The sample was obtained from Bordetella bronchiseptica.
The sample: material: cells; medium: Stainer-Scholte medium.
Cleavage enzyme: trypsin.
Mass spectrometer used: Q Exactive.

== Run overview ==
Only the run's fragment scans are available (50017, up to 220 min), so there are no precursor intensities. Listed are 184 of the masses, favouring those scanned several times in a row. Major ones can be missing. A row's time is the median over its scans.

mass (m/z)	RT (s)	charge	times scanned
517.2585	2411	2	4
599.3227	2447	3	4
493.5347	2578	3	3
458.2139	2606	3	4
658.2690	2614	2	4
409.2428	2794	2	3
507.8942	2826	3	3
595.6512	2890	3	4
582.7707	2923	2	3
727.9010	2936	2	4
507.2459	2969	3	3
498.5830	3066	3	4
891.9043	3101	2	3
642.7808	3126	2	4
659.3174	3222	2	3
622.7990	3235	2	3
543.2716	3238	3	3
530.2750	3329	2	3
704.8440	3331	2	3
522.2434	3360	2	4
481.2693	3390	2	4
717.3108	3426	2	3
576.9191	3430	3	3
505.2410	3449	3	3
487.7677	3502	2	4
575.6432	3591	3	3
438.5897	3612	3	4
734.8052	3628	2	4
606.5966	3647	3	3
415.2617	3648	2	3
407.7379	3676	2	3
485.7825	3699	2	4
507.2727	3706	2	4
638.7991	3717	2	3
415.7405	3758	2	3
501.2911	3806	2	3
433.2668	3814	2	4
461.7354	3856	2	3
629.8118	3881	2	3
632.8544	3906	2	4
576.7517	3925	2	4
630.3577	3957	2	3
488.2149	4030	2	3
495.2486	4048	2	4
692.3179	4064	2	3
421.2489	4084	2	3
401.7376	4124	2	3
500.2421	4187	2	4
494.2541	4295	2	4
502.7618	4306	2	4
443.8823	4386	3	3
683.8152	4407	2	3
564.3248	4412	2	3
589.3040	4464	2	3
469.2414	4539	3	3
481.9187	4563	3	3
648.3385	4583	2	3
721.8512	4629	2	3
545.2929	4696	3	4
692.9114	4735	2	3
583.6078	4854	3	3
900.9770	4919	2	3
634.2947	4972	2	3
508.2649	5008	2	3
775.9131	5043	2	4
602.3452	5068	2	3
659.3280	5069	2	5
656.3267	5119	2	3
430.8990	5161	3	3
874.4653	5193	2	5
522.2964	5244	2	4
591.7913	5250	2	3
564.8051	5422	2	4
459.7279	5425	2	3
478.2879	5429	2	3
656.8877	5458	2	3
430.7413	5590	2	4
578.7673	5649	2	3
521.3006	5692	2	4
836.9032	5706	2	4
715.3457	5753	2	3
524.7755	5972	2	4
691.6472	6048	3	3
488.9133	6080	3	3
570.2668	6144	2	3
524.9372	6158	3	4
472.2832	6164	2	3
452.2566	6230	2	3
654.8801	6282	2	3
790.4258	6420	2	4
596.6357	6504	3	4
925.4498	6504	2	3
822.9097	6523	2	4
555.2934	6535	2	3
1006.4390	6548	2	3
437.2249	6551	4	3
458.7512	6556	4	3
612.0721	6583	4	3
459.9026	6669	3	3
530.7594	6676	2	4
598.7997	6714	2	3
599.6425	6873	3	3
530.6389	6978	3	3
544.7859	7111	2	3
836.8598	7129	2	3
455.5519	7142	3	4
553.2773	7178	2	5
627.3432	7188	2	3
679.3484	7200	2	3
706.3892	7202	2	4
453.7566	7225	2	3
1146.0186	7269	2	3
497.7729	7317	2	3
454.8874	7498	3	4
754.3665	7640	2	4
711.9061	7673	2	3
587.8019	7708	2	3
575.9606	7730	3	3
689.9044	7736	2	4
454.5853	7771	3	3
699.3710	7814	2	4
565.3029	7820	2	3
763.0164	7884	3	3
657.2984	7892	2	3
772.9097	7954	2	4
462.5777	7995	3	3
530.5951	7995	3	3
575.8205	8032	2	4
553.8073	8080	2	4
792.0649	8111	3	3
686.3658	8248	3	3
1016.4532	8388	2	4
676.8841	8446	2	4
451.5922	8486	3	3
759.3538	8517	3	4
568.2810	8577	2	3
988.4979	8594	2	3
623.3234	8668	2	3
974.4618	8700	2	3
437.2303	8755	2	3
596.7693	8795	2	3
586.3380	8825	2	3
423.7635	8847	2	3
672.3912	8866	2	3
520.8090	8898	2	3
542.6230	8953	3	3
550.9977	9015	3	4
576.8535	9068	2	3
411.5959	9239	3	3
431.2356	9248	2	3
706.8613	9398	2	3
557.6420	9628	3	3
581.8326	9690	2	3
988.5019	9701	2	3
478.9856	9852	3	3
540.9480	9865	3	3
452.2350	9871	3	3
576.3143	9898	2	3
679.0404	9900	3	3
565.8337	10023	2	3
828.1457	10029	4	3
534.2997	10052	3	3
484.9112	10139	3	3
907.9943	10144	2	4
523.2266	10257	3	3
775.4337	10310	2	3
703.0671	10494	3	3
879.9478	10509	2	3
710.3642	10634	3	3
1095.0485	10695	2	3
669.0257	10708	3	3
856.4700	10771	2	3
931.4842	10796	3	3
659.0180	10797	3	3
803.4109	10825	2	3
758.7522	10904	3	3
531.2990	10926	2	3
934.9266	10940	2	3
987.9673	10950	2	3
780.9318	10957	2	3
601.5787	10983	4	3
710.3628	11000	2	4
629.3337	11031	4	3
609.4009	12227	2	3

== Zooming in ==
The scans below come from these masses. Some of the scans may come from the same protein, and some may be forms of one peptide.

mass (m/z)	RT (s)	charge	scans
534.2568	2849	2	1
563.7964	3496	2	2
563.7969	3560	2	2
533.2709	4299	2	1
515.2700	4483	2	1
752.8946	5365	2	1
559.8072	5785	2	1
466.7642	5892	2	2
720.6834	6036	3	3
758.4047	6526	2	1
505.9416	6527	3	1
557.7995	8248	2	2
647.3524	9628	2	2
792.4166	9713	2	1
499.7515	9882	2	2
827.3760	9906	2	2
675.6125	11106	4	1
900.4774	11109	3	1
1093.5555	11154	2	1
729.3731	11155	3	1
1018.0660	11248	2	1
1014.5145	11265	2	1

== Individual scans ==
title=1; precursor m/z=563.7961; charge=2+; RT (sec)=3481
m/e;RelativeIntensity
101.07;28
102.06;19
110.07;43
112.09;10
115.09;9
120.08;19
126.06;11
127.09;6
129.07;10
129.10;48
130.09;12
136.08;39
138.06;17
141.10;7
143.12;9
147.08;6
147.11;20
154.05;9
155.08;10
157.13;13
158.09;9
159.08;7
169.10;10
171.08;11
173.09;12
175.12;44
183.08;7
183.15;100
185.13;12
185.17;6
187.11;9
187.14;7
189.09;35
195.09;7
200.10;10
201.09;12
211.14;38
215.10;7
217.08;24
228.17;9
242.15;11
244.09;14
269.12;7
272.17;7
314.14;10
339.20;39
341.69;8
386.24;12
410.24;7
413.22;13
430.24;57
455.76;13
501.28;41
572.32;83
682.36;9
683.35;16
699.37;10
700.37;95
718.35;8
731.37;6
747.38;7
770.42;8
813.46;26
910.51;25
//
Peptide: SEPLQAAPASR
Assignment confidence: firm, 99%
Peaks accounted for:
ion	m/z
imm. Q	101.07
imm. E	102.06
imm. R-NH3	112.09
int. AP-CO	141.10
y1-NH3+	158.09
int. AS	159.08
int. AP	169.10
y1+	175.12
int. PL-CO	183.15
a2+	189.09
int. QA	200.10
int. PL	211.14
b2+	217.08
int. LQ	242.15
b3+	314.14
int. PLQ	339.20
y7-H2O++	341.69
int. PLQA	410.24
y4-NH3+	413.22
y4+	430.24
y9++	455.76
y5+	501.28
y6+	572.32
y7-NH3+	683.35
y7+	700.37
y8+	813.46
y9+	910.51

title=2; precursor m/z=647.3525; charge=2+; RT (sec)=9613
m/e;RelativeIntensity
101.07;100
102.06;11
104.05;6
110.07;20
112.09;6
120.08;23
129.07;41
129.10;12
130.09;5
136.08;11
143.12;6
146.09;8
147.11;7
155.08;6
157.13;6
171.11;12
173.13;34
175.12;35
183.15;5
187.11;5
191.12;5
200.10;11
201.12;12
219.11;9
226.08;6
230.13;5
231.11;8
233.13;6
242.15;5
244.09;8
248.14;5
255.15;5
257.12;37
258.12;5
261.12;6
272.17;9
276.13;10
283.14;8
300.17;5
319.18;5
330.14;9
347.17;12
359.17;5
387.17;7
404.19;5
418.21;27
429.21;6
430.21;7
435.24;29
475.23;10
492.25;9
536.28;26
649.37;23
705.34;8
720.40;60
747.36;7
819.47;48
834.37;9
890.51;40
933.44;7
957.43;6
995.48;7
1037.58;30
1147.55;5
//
Peptide: GAQFAVALTPYR
Assignment confidence: firm, 99%
Peaks accounted for:
ion	m/z
a2+	101.07
imm. R-NH3	112.09
imm. F	120.08
b2+	129.07
imm. Y	136.08
int. AV-CO	143.12
int. AV	171.11
y1+	175.12
int. FA-CO	191.12
int. AQ	200.10
int. FA	219.11
int. PY-CO	233.13
int. AVA	242.15
int. QF-CO	248.14
b3+	257.12
int. PY	261.12
int. QF	276.13
int. AQF	347.17
b4-NH3+	387.17
b4+	404.19
y3-NH3+	418.21
y3+	435.24
b5+	475.23
y4+	536.28
y5+	649.37
y6+	720.40
y7+	819.47
y8+	890.51
y9+	1037.58

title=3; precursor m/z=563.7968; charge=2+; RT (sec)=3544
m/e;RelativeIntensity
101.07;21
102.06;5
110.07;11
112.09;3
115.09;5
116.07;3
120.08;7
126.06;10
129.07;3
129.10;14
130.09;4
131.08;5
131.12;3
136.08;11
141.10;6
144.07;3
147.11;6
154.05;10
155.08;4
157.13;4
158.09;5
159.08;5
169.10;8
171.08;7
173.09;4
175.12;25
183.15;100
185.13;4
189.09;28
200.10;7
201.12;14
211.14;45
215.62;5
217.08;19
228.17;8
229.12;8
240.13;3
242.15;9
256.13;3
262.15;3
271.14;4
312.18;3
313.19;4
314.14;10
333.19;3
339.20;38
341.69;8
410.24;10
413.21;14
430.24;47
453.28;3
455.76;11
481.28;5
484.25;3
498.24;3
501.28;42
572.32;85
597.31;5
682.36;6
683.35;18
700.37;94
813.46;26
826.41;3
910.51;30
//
Same precursor as scan 1. Shared peaks include that scan's y1+, y4+, y5+, y6+, y7+, y8+, y9+ and y9++.
Peptide: SEPLQAAPASR
Assignment confidence: firm, 99%
Peaks accounted for:
ion	m/z
imm. Q	101.07
imm. E	102.06
imm. R-NH3	112.09
int. AS-CO	131.08
int. AP-CO	141.10
y1-NH3+	158.09
int. AS	159.08
int. AP	169.10
y1+	175.12
int. PL-CO	183.15
a2+	189.09
int. QA	200.10
int. PL	211.14
b2+	217.08
int. AAP	240.13
int. LQ	242.15
int. PAS	256.13
y2+	262.15
int. QAA	271.14
int. LQA	313.19
b3+	314.14
y3+	333.19
int. PLQ	339.20
y7-H2O++	341.69
int. PLQA	410.24
y4-NH3+	413.21
y4+	430.24
y9++	455.76
int. PLQAA	481.28
y5-NH3+	484.25
y5+	501.28
y6+	572.32
y7-H2O+	682.36
y7-NH3+	683.35
y7+	700.37
y8+	813.46
y9+	910.51

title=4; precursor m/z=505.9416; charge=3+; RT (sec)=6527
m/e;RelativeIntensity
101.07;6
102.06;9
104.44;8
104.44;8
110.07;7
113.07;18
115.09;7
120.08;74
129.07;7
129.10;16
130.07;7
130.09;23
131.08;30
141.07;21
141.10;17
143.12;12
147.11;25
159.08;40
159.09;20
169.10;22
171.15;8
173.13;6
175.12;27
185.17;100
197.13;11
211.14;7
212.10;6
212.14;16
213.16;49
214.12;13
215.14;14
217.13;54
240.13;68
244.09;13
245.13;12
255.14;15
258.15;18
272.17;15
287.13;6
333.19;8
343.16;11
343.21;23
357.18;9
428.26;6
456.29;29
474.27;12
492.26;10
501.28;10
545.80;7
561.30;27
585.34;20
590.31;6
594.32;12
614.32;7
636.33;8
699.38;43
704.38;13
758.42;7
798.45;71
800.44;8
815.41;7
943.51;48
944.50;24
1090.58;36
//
Peptide: GTVAPFGQTRPAWK
Assignment confidence: firm, 99%
Peaks accounted for:
ion	m/z
imm. Q	101.07
imm. F	120.08
y1-H2O+	129.10
y1-NH3+	130.09
a2+	131.08
b2-H2O+	141.07
y1+	147.11
b2+	159.08
imm. W	159.09
b3-H2O+	240.13
b3+	258.15
int. GQT	287.13
y2+	333.19
y4+	501.28
y9++	545.80
y10++	594.32
y8+	943.51
y9+	1090.58

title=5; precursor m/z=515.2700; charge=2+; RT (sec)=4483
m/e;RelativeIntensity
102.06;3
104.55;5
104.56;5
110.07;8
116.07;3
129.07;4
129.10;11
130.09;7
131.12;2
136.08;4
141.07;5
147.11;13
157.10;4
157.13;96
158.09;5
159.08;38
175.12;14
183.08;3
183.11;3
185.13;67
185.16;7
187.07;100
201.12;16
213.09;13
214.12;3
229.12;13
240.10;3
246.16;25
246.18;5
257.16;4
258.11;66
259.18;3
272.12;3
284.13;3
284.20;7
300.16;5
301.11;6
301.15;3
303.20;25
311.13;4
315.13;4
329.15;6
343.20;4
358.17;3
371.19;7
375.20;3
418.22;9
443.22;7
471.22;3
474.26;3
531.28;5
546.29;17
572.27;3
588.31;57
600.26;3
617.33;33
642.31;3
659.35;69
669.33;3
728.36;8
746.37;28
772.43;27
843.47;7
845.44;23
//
Peptide: DAALAGGVEAR
Assignment confidence: firm, 99%
Peaks accounted for:
ion	m/z
imm. E	102.06
int. AG	129.07
int. GV-CO	129.10
int. GV	157.10
y1-NH3+	158.09
a2+	159.08
y1+	175.12
b2+	187.07
int. VE-CO	201.12
int. GGV	214.12
int. VE	229.12
b3-H2O+	240.10
y2+	246.16
b3+	258.11
int. VEA	300.16
a4+	343.20
y3-NH3+	358.17
b4+	371.19
y3+	375.20
y5+	531.28
y6+	588.31
y7+	659.35
y8+	772.43
y9+	843.47
Likely also present: ALVEAGADGVK, charge 2, m/z 515.28; its peaks: y1+ 147.11, b2+ 185.13, y2+ 246.18, b3+ 284.20, y3+ 303.20, y6+ 546.29, y7+ 617.33, y8+ 746.37, y9+ 845.44

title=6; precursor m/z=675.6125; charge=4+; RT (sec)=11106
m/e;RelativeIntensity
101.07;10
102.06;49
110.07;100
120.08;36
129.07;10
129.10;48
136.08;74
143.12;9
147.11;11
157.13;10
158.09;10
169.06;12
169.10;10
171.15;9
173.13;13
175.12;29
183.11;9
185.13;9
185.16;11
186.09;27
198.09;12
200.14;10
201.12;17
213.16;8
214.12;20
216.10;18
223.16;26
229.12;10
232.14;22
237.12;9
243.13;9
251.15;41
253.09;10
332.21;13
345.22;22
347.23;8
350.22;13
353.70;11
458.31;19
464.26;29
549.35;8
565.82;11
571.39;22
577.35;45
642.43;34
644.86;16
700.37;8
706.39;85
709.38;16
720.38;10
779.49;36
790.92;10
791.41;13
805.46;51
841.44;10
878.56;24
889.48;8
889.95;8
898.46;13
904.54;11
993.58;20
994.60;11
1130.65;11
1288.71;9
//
Peptide: HLVNLEVVNTYEGTHDVHALILGR
Assignment confidence: firm, 99%
Peaks accounted for:
ion	m/z
imm. E	102.06
imm. H	110.07
imm. Y	136.08
int. AL-CO	157.13
y1-NH3+	158.09
y1+	175.12
int. AL	185.13
int. LV-CO	185.16
int. NT-H2O	198.09
int. EV-CO	201.12
int. LV	213.16
int. VN	214.12
int. NT	216.10
a2+	223.16
int. EV	229.12
y2+	232.14
int. LE	243.13
b2+	251.15
int. HD	253.09
b3-H2O+	332.21
y3+	345.22
b3+	350.22
b6++	353.70
y4+	458.31
b4+	464.26
a5+	549.35
y10++	565.82
y5+	571.39
b5+	577.35
y6+	642.43
y12++	644.86
y13-H2O++	700.37
b6+	706.39
y13++	709.38
y7+	779.49
y14++	790.92
y14++ 13C	791.41
b7+	805.46
y15++	841.44
y8+	878.56
y16-NH3++	889.95
y16++	898.46
y9+	993.58
y10+	1130.65
y12+	1288.71

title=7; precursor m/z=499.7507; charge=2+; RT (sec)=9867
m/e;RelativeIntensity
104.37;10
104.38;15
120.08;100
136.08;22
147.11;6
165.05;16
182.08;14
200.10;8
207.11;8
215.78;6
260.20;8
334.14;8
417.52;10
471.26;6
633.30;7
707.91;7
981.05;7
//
Peptide: AQTGLQAFY
Assignment confidence: good, 90%
Peaks accounted for:
ion	m/z
imm. F	120.08
imm. Y	136.08
y1+	182.08
b2+	200.10
b5+	471.26

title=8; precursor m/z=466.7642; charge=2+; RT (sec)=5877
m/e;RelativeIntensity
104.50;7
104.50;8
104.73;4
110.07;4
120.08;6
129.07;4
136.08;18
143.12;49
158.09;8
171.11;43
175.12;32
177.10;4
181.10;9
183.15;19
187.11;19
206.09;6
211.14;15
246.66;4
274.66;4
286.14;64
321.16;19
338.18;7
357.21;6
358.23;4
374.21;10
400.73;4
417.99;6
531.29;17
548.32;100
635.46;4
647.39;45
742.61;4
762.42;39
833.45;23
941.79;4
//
Peptide: VADVPIYR
Assignment confidence: firm, 99%
Peaks accounted for:
ion	m/z
imm. Y	136.08
a2+	143.12
y1-NH3+	158.09
b2+	171.11
y1+	175.12
int. PI-CO	183.15
int. PI	211.14
y4++	274.66
b3+	286.14
y2-NH3+	321.16
y2+	338.18
y4-NH3+	531.29
y4+	548.32
y5+	647.39
y6+	762.42
y7+	833.45

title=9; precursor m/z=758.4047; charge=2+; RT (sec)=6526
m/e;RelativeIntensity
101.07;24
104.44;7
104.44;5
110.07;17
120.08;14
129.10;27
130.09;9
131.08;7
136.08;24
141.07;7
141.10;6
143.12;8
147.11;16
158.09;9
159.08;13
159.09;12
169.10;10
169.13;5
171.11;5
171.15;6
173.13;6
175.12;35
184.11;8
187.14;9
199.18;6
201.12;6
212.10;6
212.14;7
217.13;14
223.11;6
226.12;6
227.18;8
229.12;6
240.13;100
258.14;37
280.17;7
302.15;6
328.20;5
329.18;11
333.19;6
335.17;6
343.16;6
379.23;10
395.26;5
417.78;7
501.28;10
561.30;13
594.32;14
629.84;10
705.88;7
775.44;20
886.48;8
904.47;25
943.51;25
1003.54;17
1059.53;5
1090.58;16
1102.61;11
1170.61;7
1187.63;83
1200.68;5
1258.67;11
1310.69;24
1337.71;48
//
Same neutral mass as scan 4, in a different charge state and at about the same time. Shared peaks include that scan's b2+, b3+, y1+, y2+, y4+, y8+, y9+ and y10++.
Peptide: GTVAPFGQTRPAWK
Assignment confidence: firm, 99%
Peaks accounted for:
ion	m/z
imm. Q	101.07
imm. F	120.08
y1-H2O+	129.10
y1-NH3+	130.09
a2+	131.08
b2-H2O+	141.07
int. AP-CO	141.10
int. VA-CO	143.12
y1+	147.11
b2+	159.08
imm. W	159.09
int. AP	169.10
int. VA	171.11
int. TV-CO	173.13
int. TV	201.12
b3-H2O+	240.13
b3+	258.14
int. PFG	302.15
b4+	329.18
y2+	333.19
y4+	501.28
y10++	594.32
y11++	629.84
y8+	943.51
y9+	1090.58
y10-NH3+	1170.61
y10+	1187.63
y11+	1258.67

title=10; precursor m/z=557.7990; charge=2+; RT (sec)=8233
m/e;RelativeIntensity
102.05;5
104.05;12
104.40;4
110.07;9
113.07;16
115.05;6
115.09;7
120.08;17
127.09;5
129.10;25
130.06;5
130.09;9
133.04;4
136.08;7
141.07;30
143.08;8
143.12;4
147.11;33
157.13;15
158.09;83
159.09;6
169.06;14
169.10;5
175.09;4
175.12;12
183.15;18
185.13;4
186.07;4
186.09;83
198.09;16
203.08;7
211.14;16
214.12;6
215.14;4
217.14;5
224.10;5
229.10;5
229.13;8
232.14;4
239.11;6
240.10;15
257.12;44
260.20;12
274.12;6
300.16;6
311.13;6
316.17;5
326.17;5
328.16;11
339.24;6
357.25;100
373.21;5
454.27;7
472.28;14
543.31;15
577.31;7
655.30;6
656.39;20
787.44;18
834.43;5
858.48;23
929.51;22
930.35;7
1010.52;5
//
Peptide: NAAAMLADPLK
Assignment confidence: firm, 99%
Peaks accounted for:
ion	m/z
imm. M	104.05
int. AA-CO	115.09
y1-H2O+	129.10
y1-NH3+	130.09
int. AA	143.08
y1+	147.11
int. LA-CO	157.13
a2+	158.09
b2-NH3+	169.06
int. AM-CO	175.09
int. PL-CO	183.15
int. LA	185.13
b2+	186.09
int. AM	203.08
int. PL	211.14
int. AAA	214.12
a3+	229.13
b3-H2O+	239.11
b3-NH3+	240.10
b3+	257.12
y2+	260.20
int. AAM	274.12
int. LAD	300.16
b4-NH3+	311.13
int. AML	316.17
int. DPL	326.17
b4+	328.16
y3-H2O+	339.24
y3+	357.25
y4-H2O+	454.27
y4+	472.28
y5+	543.31
y6+	656.39
y7+	787.44
y8+	858.48
y9+	929.51

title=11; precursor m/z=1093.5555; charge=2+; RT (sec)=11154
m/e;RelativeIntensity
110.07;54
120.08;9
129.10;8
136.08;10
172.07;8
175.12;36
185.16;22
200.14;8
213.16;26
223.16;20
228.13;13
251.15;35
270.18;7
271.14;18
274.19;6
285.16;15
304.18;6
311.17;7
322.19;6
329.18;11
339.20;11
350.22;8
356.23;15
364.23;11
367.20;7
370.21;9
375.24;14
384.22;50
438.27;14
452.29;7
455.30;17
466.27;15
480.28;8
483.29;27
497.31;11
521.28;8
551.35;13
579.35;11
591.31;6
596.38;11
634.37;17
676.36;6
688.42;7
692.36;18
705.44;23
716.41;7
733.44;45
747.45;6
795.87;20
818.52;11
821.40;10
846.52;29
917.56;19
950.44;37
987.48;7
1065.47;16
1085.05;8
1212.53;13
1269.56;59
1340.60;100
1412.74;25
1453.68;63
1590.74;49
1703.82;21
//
Peptide: VLGNVLHLAGFDEETSETVR
Assignment confidence: firm, 99%
Peaks accounted for:
ion	m/z
imm. H	110.07
imm. F	120.08
int. GN	172.07
y1+	175.12
a2+	185.16
b2+	213.16
int. LH-CO	223.16
int. LH	251.15
b3+	270.18
int. GNV	271.14
y2+	274.19
int. LGN	285.16
int. HLA	322.19
int. VLH	350.22
a4+	356.23
int. LHL	364.23
b4-NH3+	367.20
y3+	375.24
b4+	384.22
a5+	455.30
b5-NH3+	466.27
b5+	483.29
b6-NH3+	579.35
y5+	591.31
b6+	596.38
y6+	692.36
a7+	705.44
b7-NH3+	716.41
b7+	733.44
y14++	795.87
a8+	818.52
y7+	821.40
b8+	846.52
b9+	917.56
y8+	950.44
y18++	987.48
y9+	1065.47
p-NH3++	1085.05
y10+	1212.53
y11+	1269.56
y12+	1340.60
y13+	1453.68
y14+	1590.74
y15+	1703.82

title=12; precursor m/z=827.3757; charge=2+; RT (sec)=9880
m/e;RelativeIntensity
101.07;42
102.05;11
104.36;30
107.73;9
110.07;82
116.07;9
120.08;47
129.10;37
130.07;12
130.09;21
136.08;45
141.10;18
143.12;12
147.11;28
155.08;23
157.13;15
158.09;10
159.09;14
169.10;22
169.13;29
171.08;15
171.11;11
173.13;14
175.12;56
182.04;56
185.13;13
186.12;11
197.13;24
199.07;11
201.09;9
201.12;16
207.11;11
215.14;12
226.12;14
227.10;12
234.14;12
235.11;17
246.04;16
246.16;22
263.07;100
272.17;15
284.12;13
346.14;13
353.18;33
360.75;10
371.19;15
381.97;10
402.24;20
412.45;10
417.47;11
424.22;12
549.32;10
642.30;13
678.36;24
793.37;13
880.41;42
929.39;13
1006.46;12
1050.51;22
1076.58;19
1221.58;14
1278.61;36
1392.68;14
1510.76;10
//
Peptide: DM[+15.9949]LGGNGISDEFGVAR
Assignment confidence: good, 90%
Peaks accounted for:
ion	m/z
imm. E	102.05
imm. F	120.08
y1-NH3+	158.09
y1+	175.12
b2-CH4SO+	199.07
y2+	246.16
b2+	263.07
y4+	402.24
y5+	549.32
y6+	678.36
y7+	793.37
y8+	880.41
y10+	1050.51
y12+	1221.58
y13+	1278.61

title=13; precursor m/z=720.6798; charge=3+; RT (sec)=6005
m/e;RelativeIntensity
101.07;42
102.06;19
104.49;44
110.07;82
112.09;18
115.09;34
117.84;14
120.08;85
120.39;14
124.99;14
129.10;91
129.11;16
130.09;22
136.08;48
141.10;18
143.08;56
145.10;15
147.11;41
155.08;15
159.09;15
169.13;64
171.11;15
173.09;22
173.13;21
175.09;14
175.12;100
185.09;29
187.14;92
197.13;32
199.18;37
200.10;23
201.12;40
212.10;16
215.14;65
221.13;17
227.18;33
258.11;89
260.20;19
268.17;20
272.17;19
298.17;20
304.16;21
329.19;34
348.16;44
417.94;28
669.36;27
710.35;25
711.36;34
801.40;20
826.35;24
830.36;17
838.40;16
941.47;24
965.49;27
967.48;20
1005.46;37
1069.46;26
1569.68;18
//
Peptide: unassigned

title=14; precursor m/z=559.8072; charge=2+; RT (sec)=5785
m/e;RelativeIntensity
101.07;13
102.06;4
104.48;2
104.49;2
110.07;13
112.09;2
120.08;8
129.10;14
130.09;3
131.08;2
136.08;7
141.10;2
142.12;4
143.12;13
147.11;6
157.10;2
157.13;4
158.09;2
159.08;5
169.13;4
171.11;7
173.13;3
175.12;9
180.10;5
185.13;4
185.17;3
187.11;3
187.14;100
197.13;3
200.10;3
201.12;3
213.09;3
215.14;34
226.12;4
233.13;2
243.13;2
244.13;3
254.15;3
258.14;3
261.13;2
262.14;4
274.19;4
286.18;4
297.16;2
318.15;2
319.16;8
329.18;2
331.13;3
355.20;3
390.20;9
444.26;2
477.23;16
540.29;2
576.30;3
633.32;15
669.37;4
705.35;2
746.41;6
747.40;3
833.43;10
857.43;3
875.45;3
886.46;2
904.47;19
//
Peptide: TLASLGVSAGDK
Assignment confidence: firm, 99%
Peaks accounted for:
ion	m/z
y1-H2O+	129.10
y1-NH3+	130.09
int. AS-CO	131.08
int. LG-CO	143.12
y1+	147.11
int. GV	157.10
int. LA-CO	157.13
int. AS	159.08
int. LG	171.11
int. SL-CO	173.13
int. LA	185.13
int. VS	187.11
a2+	187.14
b2-H2O+	197.13
int. SL	201.12
b2+	215.14
y2-H2O+	244.13
int. SLG	258.14
y2+	262.14
b3+	286.18
y3+	319.16
int. ASLG	329.18
int. SAGD	331.13
b4-H2O+	355.20
y4+	390.20
y5+	477.23
y6+	576.30
y7+	633.32
y8+	746.41
y9+	833.43
y10-H2O+	886.46
y10+	904.47

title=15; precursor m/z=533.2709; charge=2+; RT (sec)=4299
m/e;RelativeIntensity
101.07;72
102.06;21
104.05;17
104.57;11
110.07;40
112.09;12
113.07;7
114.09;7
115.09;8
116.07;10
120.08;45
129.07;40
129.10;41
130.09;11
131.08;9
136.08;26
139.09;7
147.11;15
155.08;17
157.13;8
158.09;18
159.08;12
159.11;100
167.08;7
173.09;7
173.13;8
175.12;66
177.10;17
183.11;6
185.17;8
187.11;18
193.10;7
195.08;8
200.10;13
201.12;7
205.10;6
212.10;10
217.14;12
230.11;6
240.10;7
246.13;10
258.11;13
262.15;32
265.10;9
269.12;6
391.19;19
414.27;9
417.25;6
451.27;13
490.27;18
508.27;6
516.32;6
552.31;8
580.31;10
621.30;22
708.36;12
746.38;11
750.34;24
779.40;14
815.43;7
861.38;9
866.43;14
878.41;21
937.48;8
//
Peptide: GAASAQEYLR
Assignment confidence: firm, 99%
Peaks accounted for:
ion	m/z
a2+	101.07
imm. E	102.06
imm. R-NH3	112.09
b2+	129.07
imm. Y	136.08
y1-NH3+	158.09
y1+	175.12
b3+	200.10
int. AAS-H2O	212.10
int. AAS	230.11
b4-H2O+	269.12
y3+	451.27
y4+	580.31
y5+	708.36
y6+	779.40
y7+	866.43
y8+	937.48
Likely also present: SVQEMVESR, charge 2, m/z 532.76; its peaks: b2+ 187.11, y2+ 262.15, y3+ 391.19, y4+ 490.27, y5+ 621.30, y6+ 750.34, y7+ 878.41

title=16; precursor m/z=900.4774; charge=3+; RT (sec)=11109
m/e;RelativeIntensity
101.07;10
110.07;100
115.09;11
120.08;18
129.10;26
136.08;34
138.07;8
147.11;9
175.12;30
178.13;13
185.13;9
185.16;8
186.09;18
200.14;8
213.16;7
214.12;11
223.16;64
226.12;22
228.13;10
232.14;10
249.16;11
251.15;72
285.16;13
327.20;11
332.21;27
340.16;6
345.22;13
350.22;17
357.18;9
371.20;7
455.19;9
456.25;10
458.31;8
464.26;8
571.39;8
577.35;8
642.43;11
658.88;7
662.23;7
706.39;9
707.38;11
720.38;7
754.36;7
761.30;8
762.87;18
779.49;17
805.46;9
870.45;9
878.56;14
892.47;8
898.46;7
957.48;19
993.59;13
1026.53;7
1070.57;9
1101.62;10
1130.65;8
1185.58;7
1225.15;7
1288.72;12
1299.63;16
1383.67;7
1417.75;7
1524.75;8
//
The same neutral mass as scan 6, at another charge and at about the same time. The peaks in common include that scan's y5+, y6+, y7+, y8+, y9+, y10+, y12+ and y16++.
Peptide: HLVNLEVVNTYEGTHDVHALILGR
Assignment confidence: firm, 99%
Peaks accounted for:
ion	m/z
imm. H	110.07
imm. Y	136.08
y1+	175.12
int. AL	185.13
int. LV-CO	185.16
int. NL-CO	200.14
int. LV	213.16
int. VN	214.12
a2+	223.16
int. NL	228.13
y2+	232.14
b2+	251.15
int. LVN	327.20
b3-H2O+	332.21
y3+	345.22
b3+	350.22
int. NLE	357.18
int. VNLE	456.25
y4+	458.31
b4+	464.26
y5+	571.39
b5+	577.35
y6+	642.43
b6+	706.39
y7+	779.49
b7+	805.46
y8+	878.56
y16++	898.46
y9+	993.59
b10-H2O+	1101.62
y10+	1130.65
y22++	1225.15
y12+	1288.72
y13+	1417.75

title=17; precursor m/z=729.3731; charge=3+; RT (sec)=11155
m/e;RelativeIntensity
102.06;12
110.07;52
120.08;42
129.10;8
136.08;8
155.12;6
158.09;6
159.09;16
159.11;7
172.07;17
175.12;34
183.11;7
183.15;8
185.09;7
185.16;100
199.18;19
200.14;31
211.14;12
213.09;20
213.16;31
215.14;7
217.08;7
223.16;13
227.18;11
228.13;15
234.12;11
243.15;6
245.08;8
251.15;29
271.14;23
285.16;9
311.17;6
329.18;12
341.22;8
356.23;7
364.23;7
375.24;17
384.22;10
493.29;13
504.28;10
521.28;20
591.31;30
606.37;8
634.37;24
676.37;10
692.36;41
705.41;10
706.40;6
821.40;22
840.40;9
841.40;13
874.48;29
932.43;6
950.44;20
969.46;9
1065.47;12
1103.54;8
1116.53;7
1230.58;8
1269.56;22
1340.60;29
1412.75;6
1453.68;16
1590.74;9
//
The same neutral mass as scan 11, in a different charge state and at about the same time. Recurring here: scan 11's y6+, y7+, y8+, y9+, y11+, y12+, y13+ and y14+.
Peptide: VLGNVLHLAGFDEETSETVR
Assignment confidence: firm, 99%
Peaks accounted for:
ion	m/z
imm. E	102.06
imm. H	110.07
imm. F	120.08
y1-NH3+	158.09
int. GN	172.07
y1+	175.12
a2+	185.16
b2+	213.16
int. SE	217.08
int. LH-CO	223.16
int. DE	245.08
int. LH	251.15
int. GNV	271.14
int. LGN	285.16
a4+	356.23
int. LHL	364.23
y3+	375.24
b4+	384.22
y4+	504.28
y5+	591.31
y6+	692.36
y7+	821.40
y8-H2O+	932.43
y8+	950.44
y9+	1065.47
y11+	1269.56
y12+	1340.60
y13+	1453.68
y14+	1590.74

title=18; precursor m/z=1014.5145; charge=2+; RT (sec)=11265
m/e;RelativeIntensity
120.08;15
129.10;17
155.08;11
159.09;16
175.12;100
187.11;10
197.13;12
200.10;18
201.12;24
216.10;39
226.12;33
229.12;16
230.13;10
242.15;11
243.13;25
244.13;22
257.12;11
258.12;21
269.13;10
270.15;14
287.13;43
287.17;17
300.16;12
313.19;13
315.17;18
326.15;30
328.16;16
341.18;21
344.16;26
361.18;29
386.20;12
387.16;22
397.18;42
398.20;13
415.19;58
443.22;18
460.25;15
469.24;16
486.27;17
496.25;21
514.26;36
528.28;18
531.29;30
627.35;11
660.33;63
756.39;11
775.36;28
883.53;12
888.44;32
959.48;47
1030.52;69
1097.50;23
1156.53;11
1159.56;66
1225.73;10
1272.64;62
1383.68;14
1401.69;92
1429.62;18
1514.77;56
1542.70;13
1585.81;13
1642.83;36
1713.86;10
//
Peptide: VSGAAGAIELEAALDEAVADR
Assignment confidence: firm, 99%
Peaks accounted for:
ion	m/z
y1+	175.12
b2+	187.11
int. GAA	200.10
int. LD-CO	201.12
int. SGA	216.10
b3-H2O+	226.12
int. LD	229.12
int. GAI	242.15
int. IE	243.13
b3+	244.13
int. GAAG	257.12
int. SGAA	287.13
a4+	287.17
int. AGAI	313.19
b4+	315.17
y3-NH3+	344.16
y3+	361.18
b5+	386.20
b6+	443.22
y4+	460.25
b7-H2O+	496.25
b7+	514.26
y5+	531.29
b8+	627.35
y6+	660.33
b9+	756.39
y7+	775.36
y8+	888.44
y9+	959.48
y10+	1030.52
y11+	1159.56
y12+	1272.64
y13-H2O+	1383.68
y13+	1401.69
y14+	1514.77
y15+	1585.81
y16+	1642.83
y17+	1713.86

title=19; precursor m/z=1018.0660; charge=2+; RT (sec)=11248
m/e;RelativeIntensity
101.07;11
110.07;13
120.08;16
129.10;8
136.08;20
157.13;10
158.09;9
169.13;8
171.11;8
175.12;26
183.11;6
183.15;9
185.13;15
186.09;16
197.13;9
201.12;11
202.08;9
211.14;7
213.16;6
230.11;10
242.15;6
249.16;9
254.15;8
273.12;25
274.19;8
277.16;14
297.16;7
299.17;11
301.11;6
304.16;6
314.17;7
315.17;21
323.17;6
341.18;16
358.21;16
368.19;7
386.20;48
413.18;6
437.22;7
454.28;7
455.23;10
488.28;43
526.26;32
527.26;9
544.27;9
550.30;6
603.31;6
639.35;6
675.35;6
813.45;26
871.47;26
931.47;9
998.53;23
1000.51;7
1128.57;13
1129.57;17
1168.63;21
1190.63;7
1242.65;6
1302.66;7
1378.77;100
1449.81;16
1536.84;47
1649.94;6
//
Peptide: LSNAISAPLGLGQPLDALER
Assignment confidence: firm, 99%
Peaks accounted for:
ion	m/z
imm. Q	101.07
int. AI-CO	157.13
y1-NH3+	158.09
int. LG	171.11
y1+	175.12
b2-H2O+	183.11
int. PL-CO	183.15
int. AI	185.13
int. NA	186.09
b2+	201.12
int. SN	202.08
int. PL	211.14
int. SNA	273.12
b3-H2O+	297.16
int. NAI	299.17
y2+	304.16
int. ALE	314.17
b3+	315.17
a4+	358.21
b4-H2O+	368.19
b4+	386.20
y4+	488.28
y5+	603.31
b7-H2O+	639.35
y7+	813.45
y9+	998.53
y11+	1168.63
y13+	1378.77
y14+	1449.81
y15+	1536.84
y16+	1649.94

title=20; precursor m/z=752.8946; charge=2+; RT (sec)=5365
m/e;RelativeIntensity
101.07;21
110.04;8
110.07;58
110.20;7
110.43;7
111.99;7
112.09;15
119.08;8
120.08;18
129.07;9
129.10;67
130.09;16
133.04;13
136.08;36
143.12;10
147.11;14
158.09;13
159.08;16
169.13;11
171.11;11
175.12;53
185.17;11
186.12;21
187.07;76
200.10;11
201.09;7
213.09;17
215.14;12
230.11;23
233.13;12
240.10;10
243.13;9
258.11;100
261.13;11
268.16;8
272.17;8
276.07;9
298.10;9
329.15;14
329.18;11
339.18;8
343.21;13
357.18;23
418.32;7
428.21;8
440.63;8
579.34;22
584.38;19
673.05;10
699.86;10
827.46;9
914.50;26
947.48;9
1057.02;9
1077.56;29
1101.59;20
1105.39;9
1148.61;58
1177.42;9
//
Peptide: DAAVAYSQDKLAPR
Assignment confidence: firm, 99%
Peaks accounted for:
ion	m/z
imm. Q	101.07
imm. R-NH3	112.09
imm. Y	136.08
int. AV-CO	143.12
y1-NH3+	158.09
a2+	159.08
int. AV	171.11
y1+	175.12
b2+	187.07
a3+	230.11
b3-H2O+	240.10
b3+	258.11
y2+	272.17
a4+	329.18
y3+	343.21
b4+	357.18
b5+	428.21
y5+	584.38
y7+	827.46
y8+	914.50
y9+	1077.56
y10+	1148.61

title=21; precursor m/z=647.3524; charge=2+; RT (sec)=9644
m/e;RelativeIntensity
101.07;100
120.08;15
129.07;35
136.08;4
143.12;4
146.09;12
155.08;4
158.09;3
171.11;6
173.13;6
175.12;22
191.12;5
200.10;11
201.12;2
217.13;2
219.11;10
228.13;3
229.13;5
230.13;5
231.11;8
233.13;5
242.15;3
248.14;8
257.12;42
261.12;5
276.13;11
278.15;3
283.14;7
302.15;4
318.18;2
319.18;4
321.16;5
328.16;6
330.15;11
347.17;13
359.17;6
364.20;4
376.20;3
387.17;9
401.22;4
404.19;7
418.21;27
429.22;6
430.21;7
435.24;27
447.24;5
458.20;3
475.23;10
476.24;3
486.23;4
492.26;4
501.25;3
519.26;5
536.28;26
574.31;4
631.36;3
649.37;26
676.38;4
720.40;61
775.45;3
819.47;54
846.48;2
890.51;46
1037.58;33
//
The same precursor as scan 2. The peaks in common include that scan's y1+, y3+, y4+, y5+, y6+, y7+, y8+ and y9+.
Peptide: GAQFAVALTPYR
Assignment confidence: firm, 99%
Peaks accounted for:
ion	m/z
a2+	101.07
imm. F	120.08
b2+	129.07
imm. Y	136.08
int. AV-CO	143.12
y1-NH3+	158.09
int. AV	171.11
y1+	175.12
int. FA-CO	191.12
int. AQ	200.10
int. FA	219.11
a3+	229.13
int. PY-CO	233.13
int. AVA	242.15
int. QF-CO	248.14
b3+	257.12
int. PY	261.12
int. QF	276.13
int. FAV	318.18
y2-NH3+	321.16
int. AQF	347.17
a4+	376.20
b4-NH3+	387.17
b4+	404.19
y3-NH3+	418.21
y3+	435.24
a5+	447.24
b5-NH3+	458.20
b5+	475.23
y4-NH3+	519.26
y4+	536.28
y5-H2O+	631.36
y5+	649.37
y6+	720.40
y7+	819.47
y8+	890.51
y9+	1037.58

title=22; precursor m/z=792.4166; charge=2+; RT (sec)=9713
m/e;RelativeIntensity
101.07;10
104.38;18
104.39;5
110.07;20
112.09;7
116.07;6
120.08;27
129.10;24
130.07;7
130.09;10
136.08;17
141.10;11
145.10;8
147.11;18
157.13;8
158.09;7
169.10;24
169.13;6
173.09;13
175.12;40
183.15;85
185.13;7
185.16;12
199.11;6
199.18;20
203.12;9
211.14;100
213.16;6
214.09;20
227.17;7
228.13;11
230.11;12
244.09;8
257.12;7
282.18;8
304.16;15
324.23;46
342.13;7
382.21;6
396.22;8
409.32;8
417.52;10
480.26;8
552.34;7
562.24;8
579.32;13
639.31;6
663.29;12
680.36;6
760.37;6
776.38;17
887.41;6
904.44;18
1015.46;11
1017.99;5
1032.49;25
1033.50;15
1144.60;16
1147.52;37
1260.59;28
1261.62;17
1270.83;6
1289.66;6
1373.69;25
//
Peptide: PLLLDQQLTEEER
Assignment confidence: firm, 99%
Peaks accounted for:
ion	m/z
imm. Q	101.07
imm. R-NH3	112.09
y1-NH3+	158.09
y1+	175.12
a2+	183.15
int. LL-CO	199.18
b2+	211.14
int. LL	227.17
int. DQ	244.09
int. QQ	257.12
y2+	304.16
b3+	324.23
b5+	552.34
y4+	562.24
y5+	663.29
y6+	776.38
y7-NH3+	887.41
y7+	904.44
y8-NH3+	1015.46
y8+	1032.49
y9+	1147.52
y11+	1373.69

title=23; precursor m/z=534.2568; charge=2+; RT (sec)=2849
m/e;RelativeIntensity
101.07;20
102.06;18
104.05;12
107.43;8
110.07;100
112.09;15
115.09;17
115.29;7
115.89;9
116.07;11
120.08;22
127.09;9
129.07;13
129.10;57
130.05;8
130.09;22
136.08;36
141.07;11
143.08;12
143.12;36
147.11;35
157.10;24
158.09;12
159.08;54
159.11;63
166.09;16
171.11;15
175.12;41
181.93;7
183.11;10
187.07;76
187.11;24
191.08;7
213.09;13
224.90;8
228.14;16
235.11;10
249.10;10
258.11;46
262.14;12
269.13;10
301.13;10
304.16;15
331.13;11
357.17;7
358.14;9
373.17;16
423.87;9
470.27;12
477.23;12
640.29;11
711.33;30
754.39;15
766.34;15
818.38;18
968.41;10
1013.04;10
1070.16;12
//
Relative to scan 20, this peptide measures about 437.28 Da lighter. Recurring here: that scan's b2+, b3+ and b4+. Moved by the same mass: scan 20's y5+ to 147.11 (y1+ here), y8+ to 477.23 (y4+ here), y9+ to 640.29 (y5+ here), y10+ to 711.33 (y6+ here).
Peptide: DAAVAYSQDK
Assignment confidence: good, 90%
Peaks accounted for:
ion	m/z
imm. Q	101.07
y1-H2O+	129.10
y1-NH3+	130.09
imm. Y	136.08
y1+	147.11
a2+	159.08
b2+	187.07
b3+	258.11
y2+	262.14
int. SQD	331.13
b4+	357.17
y3-NH3+	373.17
y4+	477.23
y5+	640.29
y6+	711.33

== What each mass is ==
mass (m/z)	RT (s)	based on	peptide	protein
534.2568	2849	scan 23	DAAVAYSQDK	glutaryl-CoA dehydrogenase (ETF) (A0ABR4RAW3)
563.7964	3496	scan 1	SEPLQAAPASR	nuoG
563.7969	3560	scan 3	SEPLQAAPASR	nuoG
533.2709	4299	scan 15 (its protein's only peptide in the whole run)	GAASAQEYLR	NRDE protein (A0ABR4RCS9) (rests on one peptide)
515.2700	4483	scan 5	DAALAGGVEAR	nuoG
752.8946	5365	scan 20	DAAVAYSQDKLAPR	glutaryl-CoA dehydrogenase (ETF) (A0ABR4RAW3)
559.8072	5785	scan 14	TLASLGVSAGDK	nuoG
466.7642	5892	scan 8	VADVPIYR	nuoG
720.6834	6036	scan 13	unlabelled	-
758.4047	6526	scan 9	GTVAPFGQTRPAWK	nuoG
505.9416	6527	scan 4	GTVAPFGQTRPAWK	nuoG
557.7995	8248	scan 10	NAAAMLADPLK	nuoG
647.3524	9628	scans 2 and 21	GAQFAVALTPYR	nuoG
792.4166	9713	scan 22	PLLLDQQLTEEER	glutaryl-CoA dehydrogenase (ETF) (A0ABR4RAW3)
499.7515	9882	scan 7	AQTGLQAFY	glutaryl-CoA dehydrogenase (ETF) (A0ABR4RAW3)
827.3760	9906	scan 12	DM[+15.9949]LGGNGISDEFGVAR	glutaryl-CoA dehydrogenase (ETF) (A0ABR4RAW3)
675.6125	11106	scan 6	HLVNLEVVNTYEGTHDVHALILGR	glutaryl-CoA dehydrogenase (ETF) (A0ABR4RAW3)
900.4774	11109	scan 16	HLVNLEVVNTYEGTHDVHALILGR	glutaryl-CoA dehydrogenase (ETF) (A0ABR4RAW3)
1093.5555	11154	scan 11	VLGNVLHLAGFDEETSETVR	nuoG
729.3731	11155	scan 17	VLGNVLHLAGFDEETSETVR	nuoG
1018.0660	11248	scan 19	LSNAISAPLGLGQPLDALER	nuoG
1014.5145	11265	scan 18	VSGAAGAIELEAALDEAVADR	nuoG

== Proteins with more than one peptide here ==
- Scans 1, 2, 3, 4, 5, 8, 9, 10, 11, 14, 17, 18, 19 and 21: 10 peptides of NADH-quinone oxidoreductase (nuoG, A0ABR4RKZ8). These scans cover residues 531-541, 566-577, 612-625, 629-687, 695-705, 715-726 and 729-749 of its 775 residues.
- Scans 6, 7, 12, 16, 20, 22 and 23: 6 peptides of glutaryl-CoA dehydrogenase (ETF) (L490_1197, A0ABR4RAW3). These scans cover residues 33-45, 49-62 and 370-418 of its 418 residues.